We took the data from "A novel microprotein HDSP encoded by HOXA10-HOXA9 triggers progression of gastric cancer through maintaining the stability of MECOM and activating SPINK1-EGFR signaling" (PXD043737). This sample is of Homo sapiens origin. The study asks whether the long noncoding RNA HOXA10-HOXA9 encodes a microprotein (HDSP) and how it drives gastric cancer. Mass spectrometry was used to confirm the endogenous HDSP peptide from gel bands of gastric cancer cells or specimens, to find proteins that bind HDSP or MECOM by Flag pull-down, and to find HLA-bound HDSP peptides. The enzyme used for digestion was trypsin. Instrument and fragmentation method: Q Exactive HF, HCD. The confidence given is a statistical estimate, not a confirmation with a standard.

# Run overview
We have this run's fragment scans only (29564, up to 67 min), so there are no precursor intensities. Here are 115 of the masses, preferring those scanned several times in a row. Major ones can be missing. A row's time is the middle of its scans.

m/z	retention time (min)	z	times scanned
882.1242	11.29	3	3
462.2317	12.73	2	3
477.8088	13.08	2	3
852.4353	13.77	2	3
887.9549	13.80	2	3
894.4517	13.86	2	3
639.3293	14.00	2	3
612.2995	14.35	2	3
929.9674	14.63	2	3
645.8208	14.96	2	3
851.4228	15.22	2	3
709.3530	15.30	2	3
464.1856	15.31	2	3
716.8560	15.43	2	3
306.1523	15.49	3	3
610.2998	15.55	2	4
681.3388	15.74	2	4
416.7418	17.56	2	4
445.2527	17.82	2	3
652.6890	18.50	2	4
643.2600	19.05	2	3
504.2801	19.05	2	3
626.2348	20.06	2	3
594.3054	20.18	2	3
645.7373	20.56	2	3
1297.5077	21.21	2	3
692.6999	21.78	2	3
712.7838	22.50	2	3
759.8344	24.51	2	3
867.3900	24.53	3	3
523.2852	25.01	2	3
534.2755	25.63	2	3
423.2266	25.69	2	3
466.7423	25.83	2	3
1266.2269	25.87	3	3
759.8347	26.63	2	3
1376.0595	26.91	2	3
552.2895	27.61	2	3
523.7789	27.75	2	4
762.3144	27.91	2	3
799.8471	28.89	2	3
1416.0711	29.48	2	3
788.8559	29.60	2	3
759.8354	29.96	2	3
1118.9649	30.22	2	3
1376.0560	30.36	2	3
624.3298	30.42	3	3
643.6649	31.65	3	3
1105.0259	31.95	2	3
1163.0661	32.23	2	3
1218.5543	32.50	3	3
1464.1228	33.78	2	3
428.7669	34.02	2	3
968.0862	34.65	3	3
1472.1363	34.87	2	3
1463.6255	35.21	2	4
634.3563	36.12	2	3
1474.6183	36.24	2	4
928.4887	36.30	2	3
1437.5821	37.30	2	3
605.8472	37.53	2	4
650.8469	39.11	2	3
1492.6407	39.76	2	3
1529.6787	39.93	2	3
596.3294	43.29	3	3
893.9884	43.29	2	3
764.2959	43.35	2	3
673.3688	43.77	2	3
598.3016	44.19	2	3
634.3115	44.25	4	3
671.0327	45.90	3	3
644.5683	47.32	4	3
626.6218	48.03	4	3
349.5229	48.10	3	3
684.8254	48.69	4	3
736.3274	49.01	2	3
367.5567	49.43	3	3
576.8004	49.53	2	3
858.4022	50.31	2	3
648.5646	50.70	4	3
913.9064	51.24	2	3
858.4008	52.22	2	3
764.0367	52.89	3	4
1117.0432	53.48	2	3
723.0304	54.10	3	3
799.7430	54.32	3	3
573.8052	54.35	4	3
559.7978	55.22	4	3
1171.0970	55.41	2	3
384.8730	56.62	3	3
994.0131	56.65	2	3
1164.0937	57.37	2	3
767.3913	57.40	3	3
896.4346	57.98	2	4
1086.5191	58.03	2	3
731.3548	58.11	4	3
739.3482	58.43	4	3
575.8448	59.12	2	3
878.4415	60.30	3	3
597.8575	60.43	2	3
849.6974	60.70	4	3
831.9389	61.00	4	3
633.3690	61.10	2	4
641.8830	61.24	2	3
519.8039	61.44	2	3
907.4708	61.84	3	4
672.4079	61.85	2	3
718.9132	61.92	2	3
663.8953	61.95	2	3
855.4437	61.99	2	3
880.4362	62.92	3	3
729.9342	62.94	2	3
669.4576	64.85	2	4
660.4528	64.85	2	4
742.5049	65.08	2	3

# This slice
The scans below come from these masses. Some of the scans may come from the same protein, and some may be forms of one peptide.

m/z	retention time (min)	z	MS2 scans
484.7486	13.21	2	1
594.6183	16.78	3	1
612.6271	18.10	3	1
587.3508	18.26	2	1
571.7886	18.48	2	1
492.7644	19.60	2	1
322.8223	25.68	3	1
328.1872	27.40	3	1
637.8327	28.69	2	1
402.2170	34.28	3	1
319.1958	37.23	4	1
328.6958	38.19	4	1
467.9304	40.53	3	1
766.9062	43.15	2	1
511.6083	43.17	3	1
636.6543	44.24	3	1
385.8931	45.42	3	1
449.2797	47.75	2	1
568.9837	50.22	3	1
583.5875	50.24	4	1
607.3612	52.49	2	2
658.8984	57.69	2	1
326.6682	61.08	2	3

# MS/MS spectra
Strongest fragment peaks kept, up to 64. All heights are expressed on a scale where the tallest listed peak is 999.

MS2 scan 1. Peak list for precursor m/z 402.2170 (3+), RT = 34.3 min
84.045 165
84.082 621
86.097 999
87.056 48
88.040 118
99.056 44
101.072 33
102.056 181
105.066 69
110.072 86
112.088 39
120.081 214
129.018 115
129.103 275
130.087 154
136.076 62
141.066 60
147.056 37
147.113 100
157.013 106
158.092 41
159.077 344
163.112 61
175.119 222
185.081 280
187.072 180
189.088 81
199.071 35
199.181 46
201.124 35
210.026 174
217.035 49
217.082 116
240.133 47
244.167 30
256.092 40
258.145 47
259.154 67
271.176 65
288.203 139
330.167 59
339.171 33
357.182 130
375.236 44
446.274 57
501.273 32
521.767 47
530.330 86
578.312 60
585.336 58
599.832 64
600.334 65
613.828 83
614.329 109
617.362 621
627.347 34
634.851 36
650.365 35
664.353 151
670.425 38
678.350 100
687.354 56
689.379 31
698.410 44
Likeliest peptide: no confident match

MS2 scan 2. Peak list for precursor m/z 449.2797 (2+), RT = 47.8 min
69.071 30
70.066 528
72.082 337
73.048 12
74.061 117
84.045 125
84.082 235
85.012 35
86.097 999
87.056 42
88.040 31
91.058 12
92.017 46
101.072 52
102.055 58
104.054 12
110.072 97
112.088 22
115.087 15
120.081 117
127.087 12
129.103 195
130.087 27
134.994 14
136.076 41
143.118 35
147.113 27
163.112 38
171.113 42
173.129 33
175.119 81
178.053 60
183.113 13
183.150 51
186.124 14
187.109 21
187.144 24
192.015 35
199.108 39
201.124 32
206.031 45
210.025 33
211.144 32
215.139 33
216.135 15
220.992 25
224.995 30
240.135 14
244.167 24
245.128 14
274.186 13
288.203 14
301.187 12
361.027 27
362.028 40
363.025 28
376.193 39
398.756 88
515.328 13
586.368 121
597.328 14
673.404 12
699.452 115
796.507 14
Likeliest peptide: TPLSRPVK (prob. 0.45)
From: Potassium voltage-gated channel subfamily KQT member 3 (KCNQ3, O43525), if the peptide is right
Ions assigned: y1 147.113, y5 586.368, y6 699.452, y7 796.507, y7++ 398.756, b2 199.108, y1-H2O 129.103, y1-NH3 130.087, a1 74.061, a2 171.113, internal LS-CO 173.129, internal LS-H2O 183.113, internal PL-CO 183.150, internal LS 201.124, internal PL 211.144, P immonium 70.066, V immonium 72.082, K-NH3 immonium 84.082, L/I immonium 86.097, R-NH3 immonium 112.088

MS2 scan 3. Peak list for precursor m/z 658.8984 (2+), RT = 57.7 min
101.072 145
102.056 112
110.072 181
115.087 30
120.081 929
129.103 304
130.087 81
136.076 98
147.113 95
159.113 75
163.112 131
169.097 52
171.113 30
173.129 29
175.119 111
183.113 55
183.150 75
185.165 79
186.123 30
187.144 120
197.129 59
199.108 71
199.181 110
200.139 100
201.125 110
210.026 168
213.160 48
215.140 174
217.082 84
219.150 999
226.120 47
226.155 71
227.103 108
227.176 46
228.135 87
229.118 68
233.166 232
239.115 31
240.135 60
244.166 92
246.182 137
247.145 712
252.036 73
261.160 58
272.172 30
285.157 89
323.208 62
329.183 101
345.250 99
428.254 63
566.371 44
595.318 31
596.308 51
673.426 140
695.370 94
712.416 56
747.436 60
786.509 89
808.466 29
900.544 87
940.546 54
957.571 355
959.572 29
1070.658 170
Likeliest peptide: VFIGNLNTLVVK (prob. 0.99)
From: Heterogeneous nuclear ribonucleoproteins C1/C2 (HNRNPC, P07910) (or a close relative)
Ions assigned: y1 147.113, y2 246.182, y3 345.250, y6 673.426, y7 786.509, y8 900.544, y9 957.571, y10 1070.658, b2 247.145, y1-H2O 129.103, y1-NH3 130.087, y9-NH3 940.546, a2 219.150, internal IG 171.113, internal LV-CO 185.165, internal TL-CO 187.144, internal TL-H2O 197.129, internal NL-CO 200.139, internal LV 213.160, internal TL 215.140, internal NL 228.135, internal FI-CO 233.166, internal FI 261.160, internal IGN 285.157, internal LNT 329.183, internal NTLV 428.254, F immonium 120.081

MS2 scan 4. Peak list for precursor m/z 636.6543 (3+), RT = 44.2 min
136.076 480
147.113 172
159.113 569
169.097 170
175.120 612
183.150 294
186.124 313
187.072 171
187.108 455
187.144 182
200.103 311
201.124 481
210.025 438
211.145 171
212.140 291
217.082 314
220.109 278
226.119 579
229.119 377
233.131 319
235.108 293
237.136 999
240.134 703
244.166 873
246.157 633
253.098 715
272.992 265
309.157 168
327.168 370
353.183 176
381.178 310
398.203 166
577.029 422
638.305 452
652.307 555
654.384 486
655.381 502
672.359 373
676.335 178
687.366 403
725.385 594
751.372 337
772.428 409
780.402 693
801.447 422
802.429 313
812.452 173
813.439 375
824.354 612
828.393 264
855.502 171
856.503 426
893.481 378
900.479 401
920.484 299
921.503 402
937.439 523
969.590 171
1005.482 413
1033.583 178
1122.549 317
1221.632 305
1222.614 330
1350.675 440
Likeliest peptide: VSGSQVEVNDIKNSFER (prob. 0.99)
From: SLIT-ROBO Rho GTPase-activating protein 1 (SRGAP1, Q7Z6B7)
Ions assigned: y1 175.120, y3++ 226.119, y5 652.307, y6 780.402, y7 893.481, y9 1122.549, y10 1221.632, y11 1350.675, y12++ 725.385, b2 187.108, b2-H2O 169.097, a2 159.113

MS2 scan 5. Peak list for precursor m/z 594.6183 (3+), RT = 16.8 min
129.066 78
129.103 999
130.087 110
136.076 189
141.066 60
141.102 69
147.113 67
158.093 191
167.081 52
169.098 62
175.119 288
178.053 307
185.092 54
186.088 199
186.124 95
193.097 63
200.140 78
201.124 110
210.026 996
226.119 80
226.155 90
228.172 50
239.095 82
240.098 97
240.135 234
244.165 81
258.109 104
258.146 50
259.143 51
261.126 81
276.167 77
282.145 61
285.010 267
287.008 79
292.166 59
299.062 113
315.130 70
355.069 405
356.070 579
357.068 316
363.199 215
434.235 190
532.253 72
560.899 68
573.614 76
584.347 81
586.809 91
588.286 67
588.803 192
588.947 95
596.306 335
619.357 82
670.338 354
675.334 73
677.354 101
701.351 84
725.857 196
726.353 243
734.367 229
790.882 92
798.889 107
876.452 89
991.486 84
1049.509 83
Likeliest peptide: NAEQYK[+57.0215]DQADKASTR (prob. 0.75)
From: Myosin-9 (MYH9, P35579), if the peptide is right
Ions assigned: y1 175.119, y2 276.167, y3 363.199, y4 434.235, y6 677.354, y8 876.452, y9 991.486, y10++ 588.803, y11++ 670.338, y12++ 734.367, y13++ 798.889, b2 186.088, b3 315.130, y2-NH3 259.143, y12-NH3++ 725.857, a2 158.093, parent-NH3+++ 588.947, Y immonium 136.076, y12-NH3++ iso1 726.353

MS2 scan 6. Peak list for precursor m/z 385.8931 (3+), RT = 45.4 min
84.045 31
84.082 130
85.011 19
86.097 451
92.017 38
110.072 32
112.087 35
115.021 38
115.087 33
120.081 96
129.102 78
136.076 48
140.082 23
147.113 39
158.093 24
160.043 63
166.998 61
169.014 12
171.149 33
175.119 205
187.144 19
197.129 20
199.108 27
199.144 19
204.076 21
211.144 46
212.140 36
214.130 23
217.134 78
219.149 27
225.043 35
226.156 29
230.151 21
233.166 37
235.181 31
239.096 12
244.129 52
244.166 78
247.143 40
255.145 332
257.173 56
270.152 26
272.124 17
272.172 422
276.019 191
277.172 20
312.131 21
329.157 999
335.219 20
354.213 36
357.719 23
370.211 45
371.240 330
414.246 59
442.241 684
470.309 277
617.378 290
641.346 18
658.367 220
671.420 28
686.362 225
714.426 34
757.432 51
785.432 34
Likeliest peptide: RGDLPFVVPR (prob. 0.99)
From: Myosin-9 (MYH9, P35579)
Ions assigned: y1 175.119, y2 272.172, y3 371.240, y4 470.309, y5 617.378, y6 714.426, y6++ 357.719, b2 214.130, b3 329.157, b4 442.241, b5++ 270.152, b6 686.362, b7 785.432, y1-NH3 158.093, y2-NH3 255.145, y3-NH3 354.213, b3-NH3 312.131, a4 414.246, a6 658.367, a7 757.432, internal VV-CO 171.149, internal VP 197.129, internal VV 199.144, internal LP 211.144, internal FV-CO 219.149, internal FV 247.143, L/I immonium 86.097, R-NH3 immonium 112.087, F immonium 120.081

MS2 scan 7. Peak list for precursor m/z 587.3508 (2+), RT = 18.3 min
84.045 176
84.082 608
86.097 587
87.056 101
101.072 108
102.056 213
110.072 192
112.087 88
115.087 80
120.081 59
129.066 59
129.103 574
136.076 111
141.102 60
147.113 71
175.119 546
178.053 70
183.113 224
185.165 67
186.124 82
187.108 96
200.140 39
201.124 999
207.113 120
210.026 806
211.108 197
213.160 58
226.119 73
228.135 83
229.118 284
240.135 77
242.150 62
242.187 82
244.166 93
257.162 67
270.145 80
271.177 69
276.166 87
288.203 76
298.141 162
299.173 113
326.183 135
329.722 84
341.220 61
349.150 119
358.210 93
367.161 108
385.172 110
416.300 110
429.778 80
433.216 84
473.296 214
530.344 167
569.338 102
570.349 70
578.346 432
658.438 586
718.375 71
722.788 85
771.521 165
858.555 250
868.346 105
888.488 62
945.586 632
Likeliest peptide: EVSSLKNKLR (prob. 0.99)
From: Myosin-9 (MYH9, P35579)
Ions assigned: y1 175.119, y2 288.203, y3 416.300, y4 530.344, y5 658.438, y5++ 329.722, y6 771.521, y7 858.555, y7++ 429.778, y8 945.586, y8++ 473.296, b2 229.118, y2-NH3 271.177, b2-H2O 211.108, b3-H2O 298.141, b4-H2O 385.172, a1 102.056, a2 201.124, parent-H2O++ 578.346, internal VS 187.108, internal LK 242.187, E-H2O immonium 84.045, K-NH3 immonium 84.082, L/I immonium 86.097, N immonium 87.056, R-NH3 immonium 112.087

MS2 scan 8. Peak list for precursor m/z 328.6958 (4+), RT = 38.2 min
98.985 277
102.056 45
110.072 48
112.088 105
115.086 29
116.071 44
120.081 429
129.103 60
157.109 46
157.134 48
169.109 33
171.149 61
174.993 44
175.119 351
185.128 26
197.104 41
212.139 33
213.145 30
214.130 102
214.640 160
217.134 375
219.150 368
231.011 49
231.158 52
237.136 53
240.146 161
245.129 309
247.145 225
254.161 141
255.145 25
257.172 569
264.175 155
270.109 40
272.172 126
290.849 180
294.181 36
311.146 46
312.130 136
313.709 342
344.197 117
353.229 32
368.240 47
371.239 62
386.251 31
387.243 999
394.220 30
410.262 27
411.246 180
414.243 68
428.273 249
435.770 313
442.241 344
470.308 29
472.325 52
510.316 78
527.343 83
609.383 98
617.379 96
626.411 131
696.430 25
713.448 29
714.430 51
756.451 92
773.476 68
Relative to scan 6, the neutral mass is about 156.10 Da heavier. Shared peaks include scan 6's b2, b4 and y1. Moved by the same mass, divided by the ion's charge: that scan's y2 to 428.273 (y3 here), y3 to 527.343 (y4 here), y4 to 626.411 (y5 here), y5 to 773.476 (y6 here), y6++ to 435.770 (y7++ here).
Likeliest peptide: RGDLPFVVPRR (prob. 0.99)
From: Myosin-9 (MYH9, P35579)
Ions assigned: y1 175.119, y3 428.273, y3++ 214.640, y4 527.343, y4++ 264.175, y5 626.411, y5++ 313.709, y6 773.476, y6++ 387.243, y7++ 435.770, y7+++ 290.849, b2 214.130, b4 442.241, y1-H2O 157.109, y3-H2O 410.262, y3-NH3 411.246, y4-NH3 510.316, y5-NH3 609.383, y6-NH3 756.451, b2-NH3 197.104, b3-H2O 311.146, b3-NH3 312.130, a4 414.243, internal PF-CO 217.134, internal FV-CO 219.150, internal PF 245.129, internal FV 247.145, internal PR 254.161, internal PFV 344.197, internal VPR 353.229, R-NH3 immonium 112.088, F immonium 120.081

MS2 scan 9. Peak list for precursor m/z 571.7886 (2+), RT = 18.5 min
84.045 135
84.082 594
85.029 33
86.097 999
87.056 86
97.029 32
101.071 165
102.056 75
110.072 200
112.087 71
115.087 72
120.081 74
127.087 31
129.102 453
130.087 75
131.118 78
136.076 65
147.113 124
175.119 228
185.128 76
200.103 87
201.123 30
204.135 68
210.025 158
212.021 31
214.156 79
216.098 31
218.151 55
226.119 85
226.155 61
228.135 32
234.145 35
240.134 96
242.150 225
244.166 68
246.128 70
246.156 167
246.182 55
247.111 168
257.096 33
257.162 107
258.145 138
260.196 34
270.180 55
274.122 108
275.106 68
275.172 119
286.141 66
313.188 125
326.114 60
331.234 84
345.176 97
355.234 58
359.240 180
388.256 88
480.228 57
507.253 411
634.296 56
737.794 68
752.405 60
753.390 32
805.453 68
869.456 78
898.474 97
Likeliest peptide: IC[+57.0215]ANKYM[+15.9949]VK (prob. 0.90)
From: Large ribosomal subunit protein uL16 (RPL10, P27635) (or a close relative)
Ions assigned: y1 147.113, y2 246.182, y7 869.456, b2 274.122, y1-H2O 129.102, y1-NH3 130.087, y7-CH4SO 805.453, a2 246.128, K-NH3 immonium 84.082, L/I immonium 86.097, N immonium 87.056, Y immonium 136.076

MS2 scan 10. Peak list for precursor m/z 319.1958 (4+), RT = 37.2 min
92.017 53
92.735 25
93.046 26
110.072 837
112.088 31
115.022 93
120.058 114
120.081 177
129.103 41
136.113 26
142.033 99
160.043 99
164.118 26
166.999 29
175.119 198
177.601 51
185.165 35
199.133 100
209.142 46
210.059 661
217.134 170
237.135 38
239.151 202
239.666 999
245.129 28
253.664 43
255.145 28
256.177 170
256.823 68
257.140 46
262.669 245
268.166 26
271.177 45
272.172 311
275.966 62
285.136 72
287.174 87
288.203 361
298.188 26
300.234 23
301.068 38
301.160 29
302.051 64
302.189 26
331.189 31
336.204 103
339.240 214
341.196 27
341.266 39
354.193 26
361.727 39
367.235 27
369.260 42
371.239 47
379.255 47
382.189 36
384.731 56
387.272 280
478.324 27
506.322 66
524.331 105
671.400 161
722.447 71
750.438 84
Likeliest peptide: VRLHPFHVIR (prob. 0.99)
From: Large ribosomal subunit protein uL16 (RPL10, P27635) (or a close relative)
Ions assigned: y1 175.119, y2 288.203, y3 387.272, y4 524.331, y4++ 262.669, y5 671.400, y5++ 336.204, y6++ 384.731, y6+++ 256.823, b2 256.177, b3 369.260, b4 506.322, b4++ 253.664, b5++ 302.189, b6 750.438, y2-NH3 271.177, b2-NH3 239.151, a3 341.266, a4 478.324, a6 722.447, internal HV-CO 209.142, internal PF-CO 217.134, internal HV 237.135, internal PF 245.129, internal FH-CO 257.140, internal FH 285.136, internal HPF 382.189, H immonium 110.072, R-NH3 immonium 112.088, F immonium 120.081

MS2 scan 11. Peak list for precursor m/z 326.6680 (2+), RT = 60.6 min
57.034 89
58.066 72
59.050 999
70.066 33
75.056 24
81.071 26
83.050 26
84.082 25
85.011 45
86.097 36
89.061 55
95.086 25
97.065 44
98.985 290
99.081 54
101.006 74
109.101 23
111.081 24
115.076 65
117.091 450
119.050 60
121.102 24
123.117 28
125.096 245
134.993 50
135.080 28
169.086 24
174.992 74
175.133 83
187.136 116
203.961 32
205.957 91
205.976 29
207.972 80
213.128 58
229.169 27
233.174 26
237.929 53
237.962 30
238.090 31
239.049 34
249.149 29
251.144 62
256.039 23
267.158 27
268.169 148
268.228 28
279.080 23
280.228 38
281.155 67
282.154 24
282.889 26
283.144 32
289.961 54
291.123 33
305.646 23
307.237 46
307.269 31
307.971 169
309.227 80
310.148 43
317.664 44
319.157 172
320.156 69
Likeliest peptide: not identified

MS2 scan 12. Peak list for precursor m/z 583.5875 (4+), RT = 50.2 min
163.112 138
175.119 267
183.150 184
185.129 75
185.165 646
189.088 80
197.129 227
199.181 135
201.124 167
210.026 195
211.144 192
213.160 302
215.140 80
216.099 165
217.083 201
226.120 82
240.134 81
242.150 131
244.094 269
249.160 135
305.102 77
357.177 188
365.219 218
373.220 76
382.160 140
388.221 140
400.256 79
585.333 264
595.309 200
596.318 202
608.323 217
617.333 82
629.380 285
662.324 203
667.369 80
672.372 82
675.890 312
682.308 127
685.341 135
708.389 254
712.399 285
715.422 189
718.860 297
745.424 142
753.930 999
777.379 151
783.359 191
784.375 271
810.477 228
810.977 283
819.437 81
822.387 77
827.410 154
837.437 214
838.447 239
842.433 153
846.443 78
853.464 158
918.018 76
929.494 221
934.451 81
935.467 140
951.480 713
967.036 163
Likeliest peptide: KGLTPSQIGVILRDSHGVAQVR (prob. 0.90)
From: Small ribosomal subunit protein uS15 (RPS13, P62277)
Ions assigned: y1 175.119, y6 629.380, y8 853.464, y12++ 675.890, y14++ 753.930, y15++ 810.477, y17++ 918.018, b4 400.256, b5++ 249.160, b7 712.399, y9-NH3 951.480, y12-NH3++ 667.369, y14-NH3++ 745.424, y15++ iso1 810.977

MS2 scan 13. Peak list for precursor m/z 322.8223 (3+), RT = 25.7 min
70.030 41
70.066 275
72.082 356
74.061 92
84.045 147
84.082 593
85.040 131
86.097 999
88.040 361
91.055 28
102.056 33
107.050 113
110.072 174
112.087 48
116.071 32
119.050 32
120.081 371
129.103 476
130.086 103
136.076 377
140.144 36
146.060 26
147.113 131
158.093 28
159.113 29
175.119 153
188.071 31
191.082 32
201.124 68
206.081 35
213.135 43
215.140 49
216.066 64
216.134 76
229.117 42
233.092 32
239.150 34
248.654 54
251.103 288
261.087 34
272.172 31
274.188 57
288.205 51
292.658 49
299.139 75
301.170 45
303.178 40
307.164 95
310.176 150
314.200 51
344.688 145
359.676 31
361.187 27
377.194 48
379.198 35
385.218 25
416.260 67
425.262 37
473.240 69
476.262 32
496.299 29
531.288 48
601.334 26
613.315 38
Likeliest peptide: DYSKYYK (prob. 0.99)
From: Keratin, type I cytoskeletal 10 (KRT10, P13645) (or a close relative)
Ions assigned: y1 147.113, y1++ 74.061, y2 310.176, y3 473.240, y4 601.334, y4++ 301.170, y5++ 344.688, y1-H2O 129.103, y1-NH3 130.086, y4-NH3++ 292.658, b2-H2O 261.087, a1 88.040, a2 251.103, internal YSK-H2O 361.187, internal YSK 379.198, K-NH3 immonium 84.082, Y immonium 136.076

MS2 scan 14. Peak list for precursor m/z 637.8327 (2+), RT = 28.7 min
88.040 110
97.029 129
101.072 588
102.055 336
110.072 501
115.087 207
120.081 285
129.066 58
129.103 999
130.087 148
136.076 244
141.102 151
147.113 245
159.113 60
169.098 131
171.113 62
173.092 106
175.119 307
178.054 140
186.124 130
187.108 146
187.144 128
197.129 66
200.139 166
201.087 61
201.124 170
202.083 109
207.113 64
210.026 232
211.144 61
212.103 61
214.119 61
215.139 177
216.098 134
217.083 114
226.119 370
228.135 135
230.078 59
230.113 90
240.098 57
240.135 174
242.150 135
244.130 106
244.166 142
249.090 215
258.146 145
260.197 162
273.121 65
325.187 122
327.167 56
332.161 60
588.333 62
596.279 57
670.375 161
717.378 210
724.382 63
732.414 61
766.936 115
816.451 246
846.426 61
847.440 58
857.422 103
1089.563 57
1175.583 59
Compared with scan 4, the neutral mass is about 633.29 Da lighter. The peaks in common include scan 4's b2. Shifted by that mass: that scan's y6 to 147.113 (y1 here), y7 to 260.197 (y2 here), y10 to 588.333 (y5 here), y11 to 717.378 (y6 here).
Likeliest peptide: VSGSQVEVNDIK (prob. 0.99)
From: SLIT-ROBO Rho GTPase-activating protein 1 (SRGAP1, Q7Z6B7) (or a close relative)
Ions assigned: y1 147.113, y2 260.197, y5 588.333, y6 717.378, y7 816.451, y11 1175.583, b2 187.108, b3 244.130, y1-H2O 129.103, y1-NH3 130.087, b2-H2O 169.098, b3-H2O 226.119, a2 159.113, D immonium 88.040, Q immonium 101.072, E immonium 102.055

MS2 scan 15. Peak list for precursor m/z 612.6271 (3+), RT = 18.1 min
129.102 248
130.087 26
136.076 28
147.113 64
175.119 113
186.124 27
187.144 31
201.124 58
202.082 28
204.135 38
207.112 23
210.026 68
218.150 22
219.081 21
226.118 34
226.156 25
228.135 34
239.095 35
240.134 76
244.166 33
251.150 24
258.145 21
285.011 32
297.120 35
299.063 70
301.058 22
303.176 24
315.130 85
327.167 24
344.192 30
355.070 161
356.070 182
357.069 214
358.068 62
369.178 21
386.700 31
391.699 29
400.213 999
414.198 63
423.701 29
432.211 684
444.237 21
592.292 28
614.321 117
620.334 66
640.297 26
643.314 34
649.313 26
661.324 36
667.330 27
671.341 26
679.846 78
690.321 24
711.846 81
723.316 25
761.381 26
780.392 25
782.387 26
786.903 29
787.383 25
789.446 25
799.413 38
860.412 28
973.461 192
Likeliest peptide: [+42.0106]-ASNVTNKTDPRSM[+15.9949]NSR (prob. 0.90)
From: Heterogeneous nuclear ribonucleoproteins C1/C2 (HNRNPC, P07910)
Ions assigned: y1 175.119, y7++ 432.211, y11++ 661.324, y12++ 711.846, y13++ 761.381, b3 315.130, b4 414.198, b9 973.461, y7-CH4SO 799.413, y7-CH4SO++ 400.213, y7-NH3++ 423.701, y12-CH4SO++ 679.846, b3-H2O 297.120, internal TNK 344.192

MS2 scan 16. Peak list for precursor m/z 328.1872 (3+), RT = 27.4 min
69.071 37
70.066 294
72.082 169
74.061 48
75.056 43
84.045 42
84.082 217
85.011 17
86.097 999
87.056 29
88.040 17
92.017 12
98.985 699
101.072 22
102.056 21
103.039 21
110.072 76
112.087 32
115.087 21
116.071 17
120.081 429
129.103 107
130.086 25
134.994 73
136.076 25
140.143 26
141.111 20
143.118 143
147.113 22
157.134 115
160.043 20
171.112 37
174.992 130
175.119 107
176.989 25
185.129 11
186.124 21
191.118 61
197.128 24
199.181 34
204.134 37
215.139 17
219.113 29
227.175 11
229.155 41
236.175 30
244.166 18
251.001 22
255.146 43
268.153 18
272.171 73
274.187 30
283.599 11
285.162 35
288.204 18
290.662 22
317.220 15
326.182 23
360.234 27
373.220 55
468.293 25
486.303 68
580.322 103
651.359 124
Likeliest peptide: AIFAGYK[+57.0215]R (prob. 0.50)
From: Large ribosomal subunit protein eL33 (RPL35A, P18077), if the peptide is right
Ions assigned: y1 175.119, y2 360.234, y4 580.322, y4++ 290.662, y5 651.359, y5++ 326.182, b2 185.129, a2 157.134, L/I immonium 86.097, R-NH3 immonium 112.087, F immonium 120.081, Y immonium 136.076

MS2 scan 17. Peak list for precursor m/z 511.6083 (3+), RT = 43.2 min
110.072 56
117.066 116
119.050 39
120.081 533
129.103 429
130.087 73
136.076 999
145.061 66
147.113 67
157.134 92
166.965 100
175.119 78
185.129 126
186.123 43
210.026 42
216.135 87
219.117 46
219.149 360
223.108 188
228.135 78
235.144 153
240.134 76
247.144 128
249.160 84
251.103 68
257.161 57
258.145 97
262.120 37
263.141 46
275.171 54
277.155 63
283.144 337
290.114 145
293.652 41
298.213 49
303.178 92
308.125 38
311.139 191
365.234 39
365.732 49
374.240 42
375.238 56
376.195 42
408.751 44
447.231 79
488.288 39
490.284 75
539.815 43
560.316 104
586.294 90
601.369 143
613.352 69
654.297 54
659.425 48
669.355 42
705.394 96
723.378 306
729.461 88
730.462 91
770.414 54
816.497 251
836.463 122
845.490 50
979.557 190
Likeliest peptide: GSYFVYSKLNVQK (prob. 0.99)
Ions assigned: y1 147.113, y2 275.171, y3 374.240, y4 488.288, y5 601.369, y6 729.461, y6++ 365.234, y7 816.497, y7++ 408.751, y8 979.557, y8++ 490.284, y9++ 539.815, y10++ 613.352, b2 145.061, b3 308.125, y1-H2O 129.103, y1-NH3 130.087, y2-H2O 257.161, y2-NH3 258.145, b3-H2O 290.114, a2 117.066, internal SK 216.135, internal FV-CO 219.149, internal SY-CO 223.108, internal LN 228.135, internal VY-CO 235.144, internal FV 247.144, internal SY 251.103, internal VY 263.141, internal YF-CO 283.144, internal YF 311.139, F immonium 120.081, Y immonium 136.076

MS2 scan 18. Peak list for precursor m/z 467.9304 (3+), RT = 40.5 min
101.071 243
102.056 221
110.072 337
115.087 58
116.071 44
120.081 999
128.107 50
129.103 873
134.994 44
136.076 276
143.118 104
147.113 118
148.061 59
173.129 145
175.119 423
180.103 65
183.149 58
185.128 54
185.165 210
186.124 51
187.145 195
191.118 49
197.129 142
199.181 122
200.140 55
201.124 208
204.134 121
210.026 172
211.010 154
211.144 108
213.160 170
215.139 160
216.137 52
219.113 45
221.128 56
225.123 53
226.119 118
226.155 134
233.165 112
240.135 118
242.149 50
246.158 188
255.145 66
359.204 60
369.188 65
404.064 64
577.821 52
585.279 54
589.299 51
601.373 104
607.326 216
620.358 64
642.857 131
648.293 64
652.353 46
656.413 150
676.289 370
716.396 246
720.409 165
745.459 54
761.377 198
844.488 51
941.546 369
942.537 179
Likeliest peptide: VTIM[+15.9949]PKDIQ[+0.9840]LAR (prob. 0.95)
From: Histone H3.3 (H3-3A, P84243) (or a close relative)
Ions assigned: y1 175.119, y2 246.158, y5 601.373, y6 716.396, y7 844.488, y8 941.546, b2 201.124, y11-H2O++ 642.857, a2 173.129

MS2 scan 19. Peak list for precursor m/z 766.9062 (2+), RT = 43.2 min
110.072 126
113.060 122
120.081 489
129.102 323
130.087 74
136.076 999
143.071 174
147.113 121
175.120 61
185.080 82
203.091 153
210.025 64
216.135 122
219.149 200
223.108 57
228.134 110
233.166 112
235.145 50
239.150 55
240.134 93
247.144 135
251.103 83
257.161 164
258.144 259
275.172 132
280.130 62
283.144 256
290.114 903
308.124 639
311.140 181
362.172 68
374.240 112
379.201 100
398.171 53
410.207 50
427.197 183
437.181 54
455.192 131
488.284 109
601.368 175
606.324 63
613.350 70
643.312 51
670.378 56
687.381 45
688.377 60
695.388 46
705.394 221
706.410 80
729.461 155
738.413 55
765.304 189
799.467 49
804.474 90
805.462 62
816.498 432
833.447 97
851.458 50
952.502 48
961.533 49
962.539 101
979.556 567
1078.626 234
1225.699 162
The same neutral mass as scan 17, at another charge and at about the same time. The peaks in common include that scan's y2, y3, y4, y5, y6, y7, y8 and y10++.
Likeliest peptide: GSYFVYSKLNVQK (prob. 0.99)
Ions assigned: y1 147.113, y2 275.172, y3 374.240, y4 488.284, y5 601.368, y6 729.461, y7 816.498, y8 979.556, y9 1078.626, y10 1225.699, y10++ 613.350, b3 308.124, b4 455.192, y1-H2O 129.102, y1-NH3 130.087, y2-H2O 257.161, y2-NH3 258.144, y7-NH3 799.467, y8-NH3 962.539, b3-H2O 290.114, b4-H2O 437.181, a3 280.130, a4 427.197, internal SK 216.135, internal FV-CO 219.149, internal SY-CO 223.108, internal LN 228.134, internal FV 247.144, internal SY 251.103, internal YF-CO 283.144, internal YF 311.140, internal SYF 398.171, internal YFV 410.207, F immonium 120.081, Y immonium 136.076

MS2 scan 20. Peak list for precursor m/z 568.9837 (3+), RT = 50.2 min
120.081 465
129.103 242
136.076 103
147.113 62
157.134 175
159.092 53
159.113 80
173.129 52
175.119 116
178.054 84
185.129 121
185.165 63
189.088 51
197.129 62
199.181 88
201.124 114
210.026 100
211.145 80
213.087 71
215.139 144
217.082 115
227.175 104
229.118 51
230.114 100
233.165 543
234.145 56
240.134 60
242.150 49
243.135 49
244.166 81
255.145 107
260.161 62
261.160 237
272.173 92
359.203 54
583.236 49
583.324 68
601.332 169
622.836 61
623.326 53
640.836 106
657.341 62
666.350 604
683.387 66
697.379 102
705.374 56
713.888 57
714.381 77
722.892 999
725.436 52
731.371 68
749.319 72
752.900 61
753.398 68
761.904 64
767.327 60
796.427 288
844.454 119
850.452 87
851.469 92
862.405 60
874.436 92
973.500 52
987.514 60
Likeliest peptide: LFISTRLGTDEISPR (prob. 0.99)
From: Unconventional myosin-Ic (MYO1C, O00159)
Ions assigned: y1 175.119, y2 272.173, y3 359.203, y5 601.332, y8 874.436, y9 987.514, y11++ 622.836, y12++ 666.350, y13++ 722.892, y14++ 796.427, b2 261.160, y2-NH3 255.145, y5-H2O 583.324, y12-H2O++ 657.341, y13-H2O++ 713.888, y13-NH3++ 714.381, a2 233.165, internal IS-CO 173.129, internal ST 189.088, internal IS 201.124, internal EI-CO 215.139, internal TD 217.082, internal EI 243.135, F immonium 120.081

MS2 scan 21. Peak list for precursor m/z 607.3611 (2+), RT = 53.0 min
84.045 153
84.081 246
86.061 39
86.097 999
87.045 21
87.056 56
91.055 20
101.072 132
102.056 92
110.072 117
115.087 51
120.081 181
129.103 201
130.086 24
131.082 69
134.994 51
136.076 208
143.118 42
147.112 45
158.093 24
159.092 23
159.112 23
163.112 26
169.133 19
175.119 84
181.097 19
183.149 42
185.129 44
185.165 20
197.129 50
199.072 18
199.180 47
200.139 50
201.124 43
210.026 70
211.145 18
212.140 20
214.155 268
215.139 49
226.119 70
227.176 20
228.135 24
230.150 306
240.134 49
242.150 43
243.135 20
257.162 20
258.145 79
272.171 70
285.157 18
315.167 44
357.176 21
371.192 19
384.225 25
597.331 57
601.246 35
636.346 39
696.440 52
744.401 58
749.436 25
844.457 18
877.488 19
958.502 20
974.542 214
Likeliest peptide: KEPNKFVVPR (prob. 0.90)
From: Glycogen phosphorylase, muscle form (PYGM, P00489, Oryctolagus cuniculus), a common contaminant
Ions assigned: y1 175.119, y2 272.171, b2 258.145, b5 597.331, b6 744.401, y1-NH3 158.093, b2-H2O 240.134, a2 230.150, E-H2O immonium 84.045, K-NH3 immonium 84.081, N immonium 87.056, E immonium 102.056, F immonium 120.081

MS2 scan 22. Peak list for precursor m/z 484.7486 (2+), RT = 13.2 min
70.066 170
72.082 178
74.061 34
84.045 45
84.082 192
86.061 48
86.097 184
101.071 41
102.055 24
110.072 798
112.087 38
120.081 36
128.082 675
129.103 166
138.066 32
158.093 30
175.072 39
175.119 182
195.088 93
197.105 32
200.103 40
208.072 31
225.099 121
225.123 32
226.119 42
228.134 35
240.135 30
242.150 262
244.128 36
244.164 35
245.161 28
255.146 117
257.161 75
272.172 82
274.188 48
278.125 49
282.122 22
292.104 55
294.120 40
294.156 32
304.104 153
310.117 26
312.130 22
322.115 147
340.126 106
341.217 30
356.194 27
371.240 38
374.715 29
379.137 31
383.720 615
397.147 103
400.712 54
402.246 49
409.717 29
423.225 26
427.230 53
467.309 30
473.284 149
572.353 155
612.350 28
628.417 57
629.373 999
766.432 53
Likeliest peptide: DSHGVAQVR (prob. 0.99)
From: Small ribosomal subunit protein uS15 (RPS13, P62277)
Ions assigned: y1 175.119, y2 274.188, y3 402.246, y4 473.284, y5 572.353, y6 629.373, y7 766.432, y7++ 383.720, b3 340.126, b4 397.147, y1-NH3 158.093, y2-NH3 257.161, y6-NH3 612.350, b3-H2O 322.115, b4-H2O 379.137, a2 175.072, a3 312.130, internal HG 195.088, internal SH-CO 197.105, internal AQ 200.103, internal SH 225.099, internal QV 228.134, internal SHG 282.122, internal HGV 294.156, internal GVAQ 356.194, V immonium 72.082, Q-NH3 immonium 84.045, Q immonium 101.071, H immonium 110.072, R-NH3 immonium 112.087

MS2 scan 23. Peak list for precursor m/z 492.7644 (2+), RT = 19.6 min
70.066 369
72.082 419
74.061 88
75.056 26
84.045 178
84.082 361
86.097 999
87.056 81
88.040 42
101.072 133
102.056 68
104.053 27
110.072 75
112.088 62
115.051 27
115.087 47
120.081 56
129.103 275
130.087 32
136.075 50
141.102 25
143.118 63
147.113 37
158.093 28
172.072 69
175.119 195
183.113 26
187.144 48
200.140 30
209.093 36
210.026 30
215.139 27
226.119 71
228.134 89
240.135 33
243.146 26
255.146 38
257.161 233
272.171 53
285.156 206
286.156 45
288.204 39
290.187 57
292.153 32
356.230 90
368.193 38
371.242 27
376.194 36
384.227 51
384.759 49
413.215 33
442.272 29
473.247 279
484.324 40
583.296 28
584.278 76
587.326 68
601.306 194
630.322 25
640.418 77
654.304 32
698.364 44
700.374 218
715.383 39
Likeliest peptide: QGVVMTPPR (prob. 0.80)
From: Serine/threonine-protein kinase ULK1 (ULK1, O75385), if the peptide is right
Ions assigned: y1 175.119, y2 272.171, y5 601.306, y6 700.374, b3 285.156, b4 384.227, y2-NH3 255.146, y5-H2O 583.296, y5-NH3 584.278, y5-H2O++ 292.153, a1 101.072, a2 158.093, a3 257.161, a4 356.230, P immonium 70.066, V immonium 72.082, T immonium 74.061, Q-NH3 immonium 84.045, M immonium 104.053, R-NH3 immonium 112.088

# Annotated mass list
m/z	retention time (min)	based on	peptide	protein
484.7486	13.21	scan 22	DSHGVAQVR	RPS13
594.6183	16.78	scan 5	NAEQYK[+57.0215]DQADKASTR (uncertain)	MYH9, if the peptide is right
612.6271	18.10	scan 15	[+42.0106]-ASNVTNKTDPRSM[+15.9949]NSR	HNRNPC
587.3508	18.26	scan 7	EVSSLKNKLR	MYH9
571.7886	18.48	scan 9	IC[+57.0215]ANKYM[+15.9949]VK	RPL10 (or a close relative)
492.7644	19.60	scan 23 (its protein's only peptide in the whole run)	QGVVMTPPR (uncertain)	ULK1, if the peptide is right (rests on one peptide)
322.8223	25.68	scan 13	DYSKYYK	KRT10 (or a close relative)
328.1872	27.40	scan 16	AIFAGYK[+57.0215]R (only a guess)	RPL35A, if the peptide is right
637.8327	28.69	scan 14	VSGSQVEVNDIK	SRGAP1 (or a close relative)
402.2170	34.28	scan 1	unknown	-
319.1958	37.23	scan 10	VRLHPFHVIR	RPL10 (or a close relative)
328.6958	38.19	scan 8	RGDLPFVVPRR	MYH9
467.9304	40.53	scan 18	VTIM[+15.9949]PKDIQ[+0.9840]LAR	H3-3A (or a close relative)
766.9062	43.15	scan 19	GSYFVYSKLNVQK	-
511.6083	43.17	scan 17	GSYFVYSKLNVQK	-
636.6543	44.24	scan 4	VSGSQVEVNDIKNSFER	SRGAP1
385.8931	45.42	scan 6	RGDLPFVVPR	MYH9
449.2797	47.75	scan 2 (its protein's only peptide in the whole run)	TPLSRPVK (only a guess)	KCNQ3, if the peptide is right (rests on one peptide)
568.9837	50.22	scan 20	LFISTRLGTDEISPR	MYO1C
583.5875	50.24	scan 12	KGLTPSQIGVILRDSHGVAQVR	RPS13
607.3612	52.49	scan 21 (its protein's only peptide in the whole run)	KEPNKFVVPR	PYGM of Oryctolagus cuniculus, a contaminant (rests on one peptide)
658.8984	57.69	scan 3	VFIGNLNTLVVK	HNRNPC (or a close relative)
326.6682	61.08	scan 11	unknown	-

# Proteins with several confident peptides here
- Scans 3 and 15: 2 peptides of Heterogeneous nuclear ribonucleoproteins C1/C2 (HNRNPC, P07910). These scans cover residues 2-29 of its 306 residues. 1 of the peptides could also come from a close relative.
- Scans 4 and 14: 2 peptides of SLIT-ROBO Rho GTPase-activating protein 1 (SRGAP1, Q7Z6B7). These scans cover residues 543-559 of its 1085 residues. 1 of the peptides could also come from a close relative.
- Scans 6, 7 and 8: 3 peptides of Myosin-9 (MYH9, P35579). These scans cover residues 1913-1933 of its 1960 residues. Scan 5 may belong here too.
- Scans 9 and 10: 2 peptides of Large ribosomal subunit protein uL16 (RPL10, P27635). These scans cover residues 70-78 and 89-98 of its 214 residues. Each could also come from a close relative.
- Scans 12 and 22: 2 peptides of Small ribosomal subunit protein uS15 (RPS13, P62277). These scans cover residues 43-64 of its 151 residues.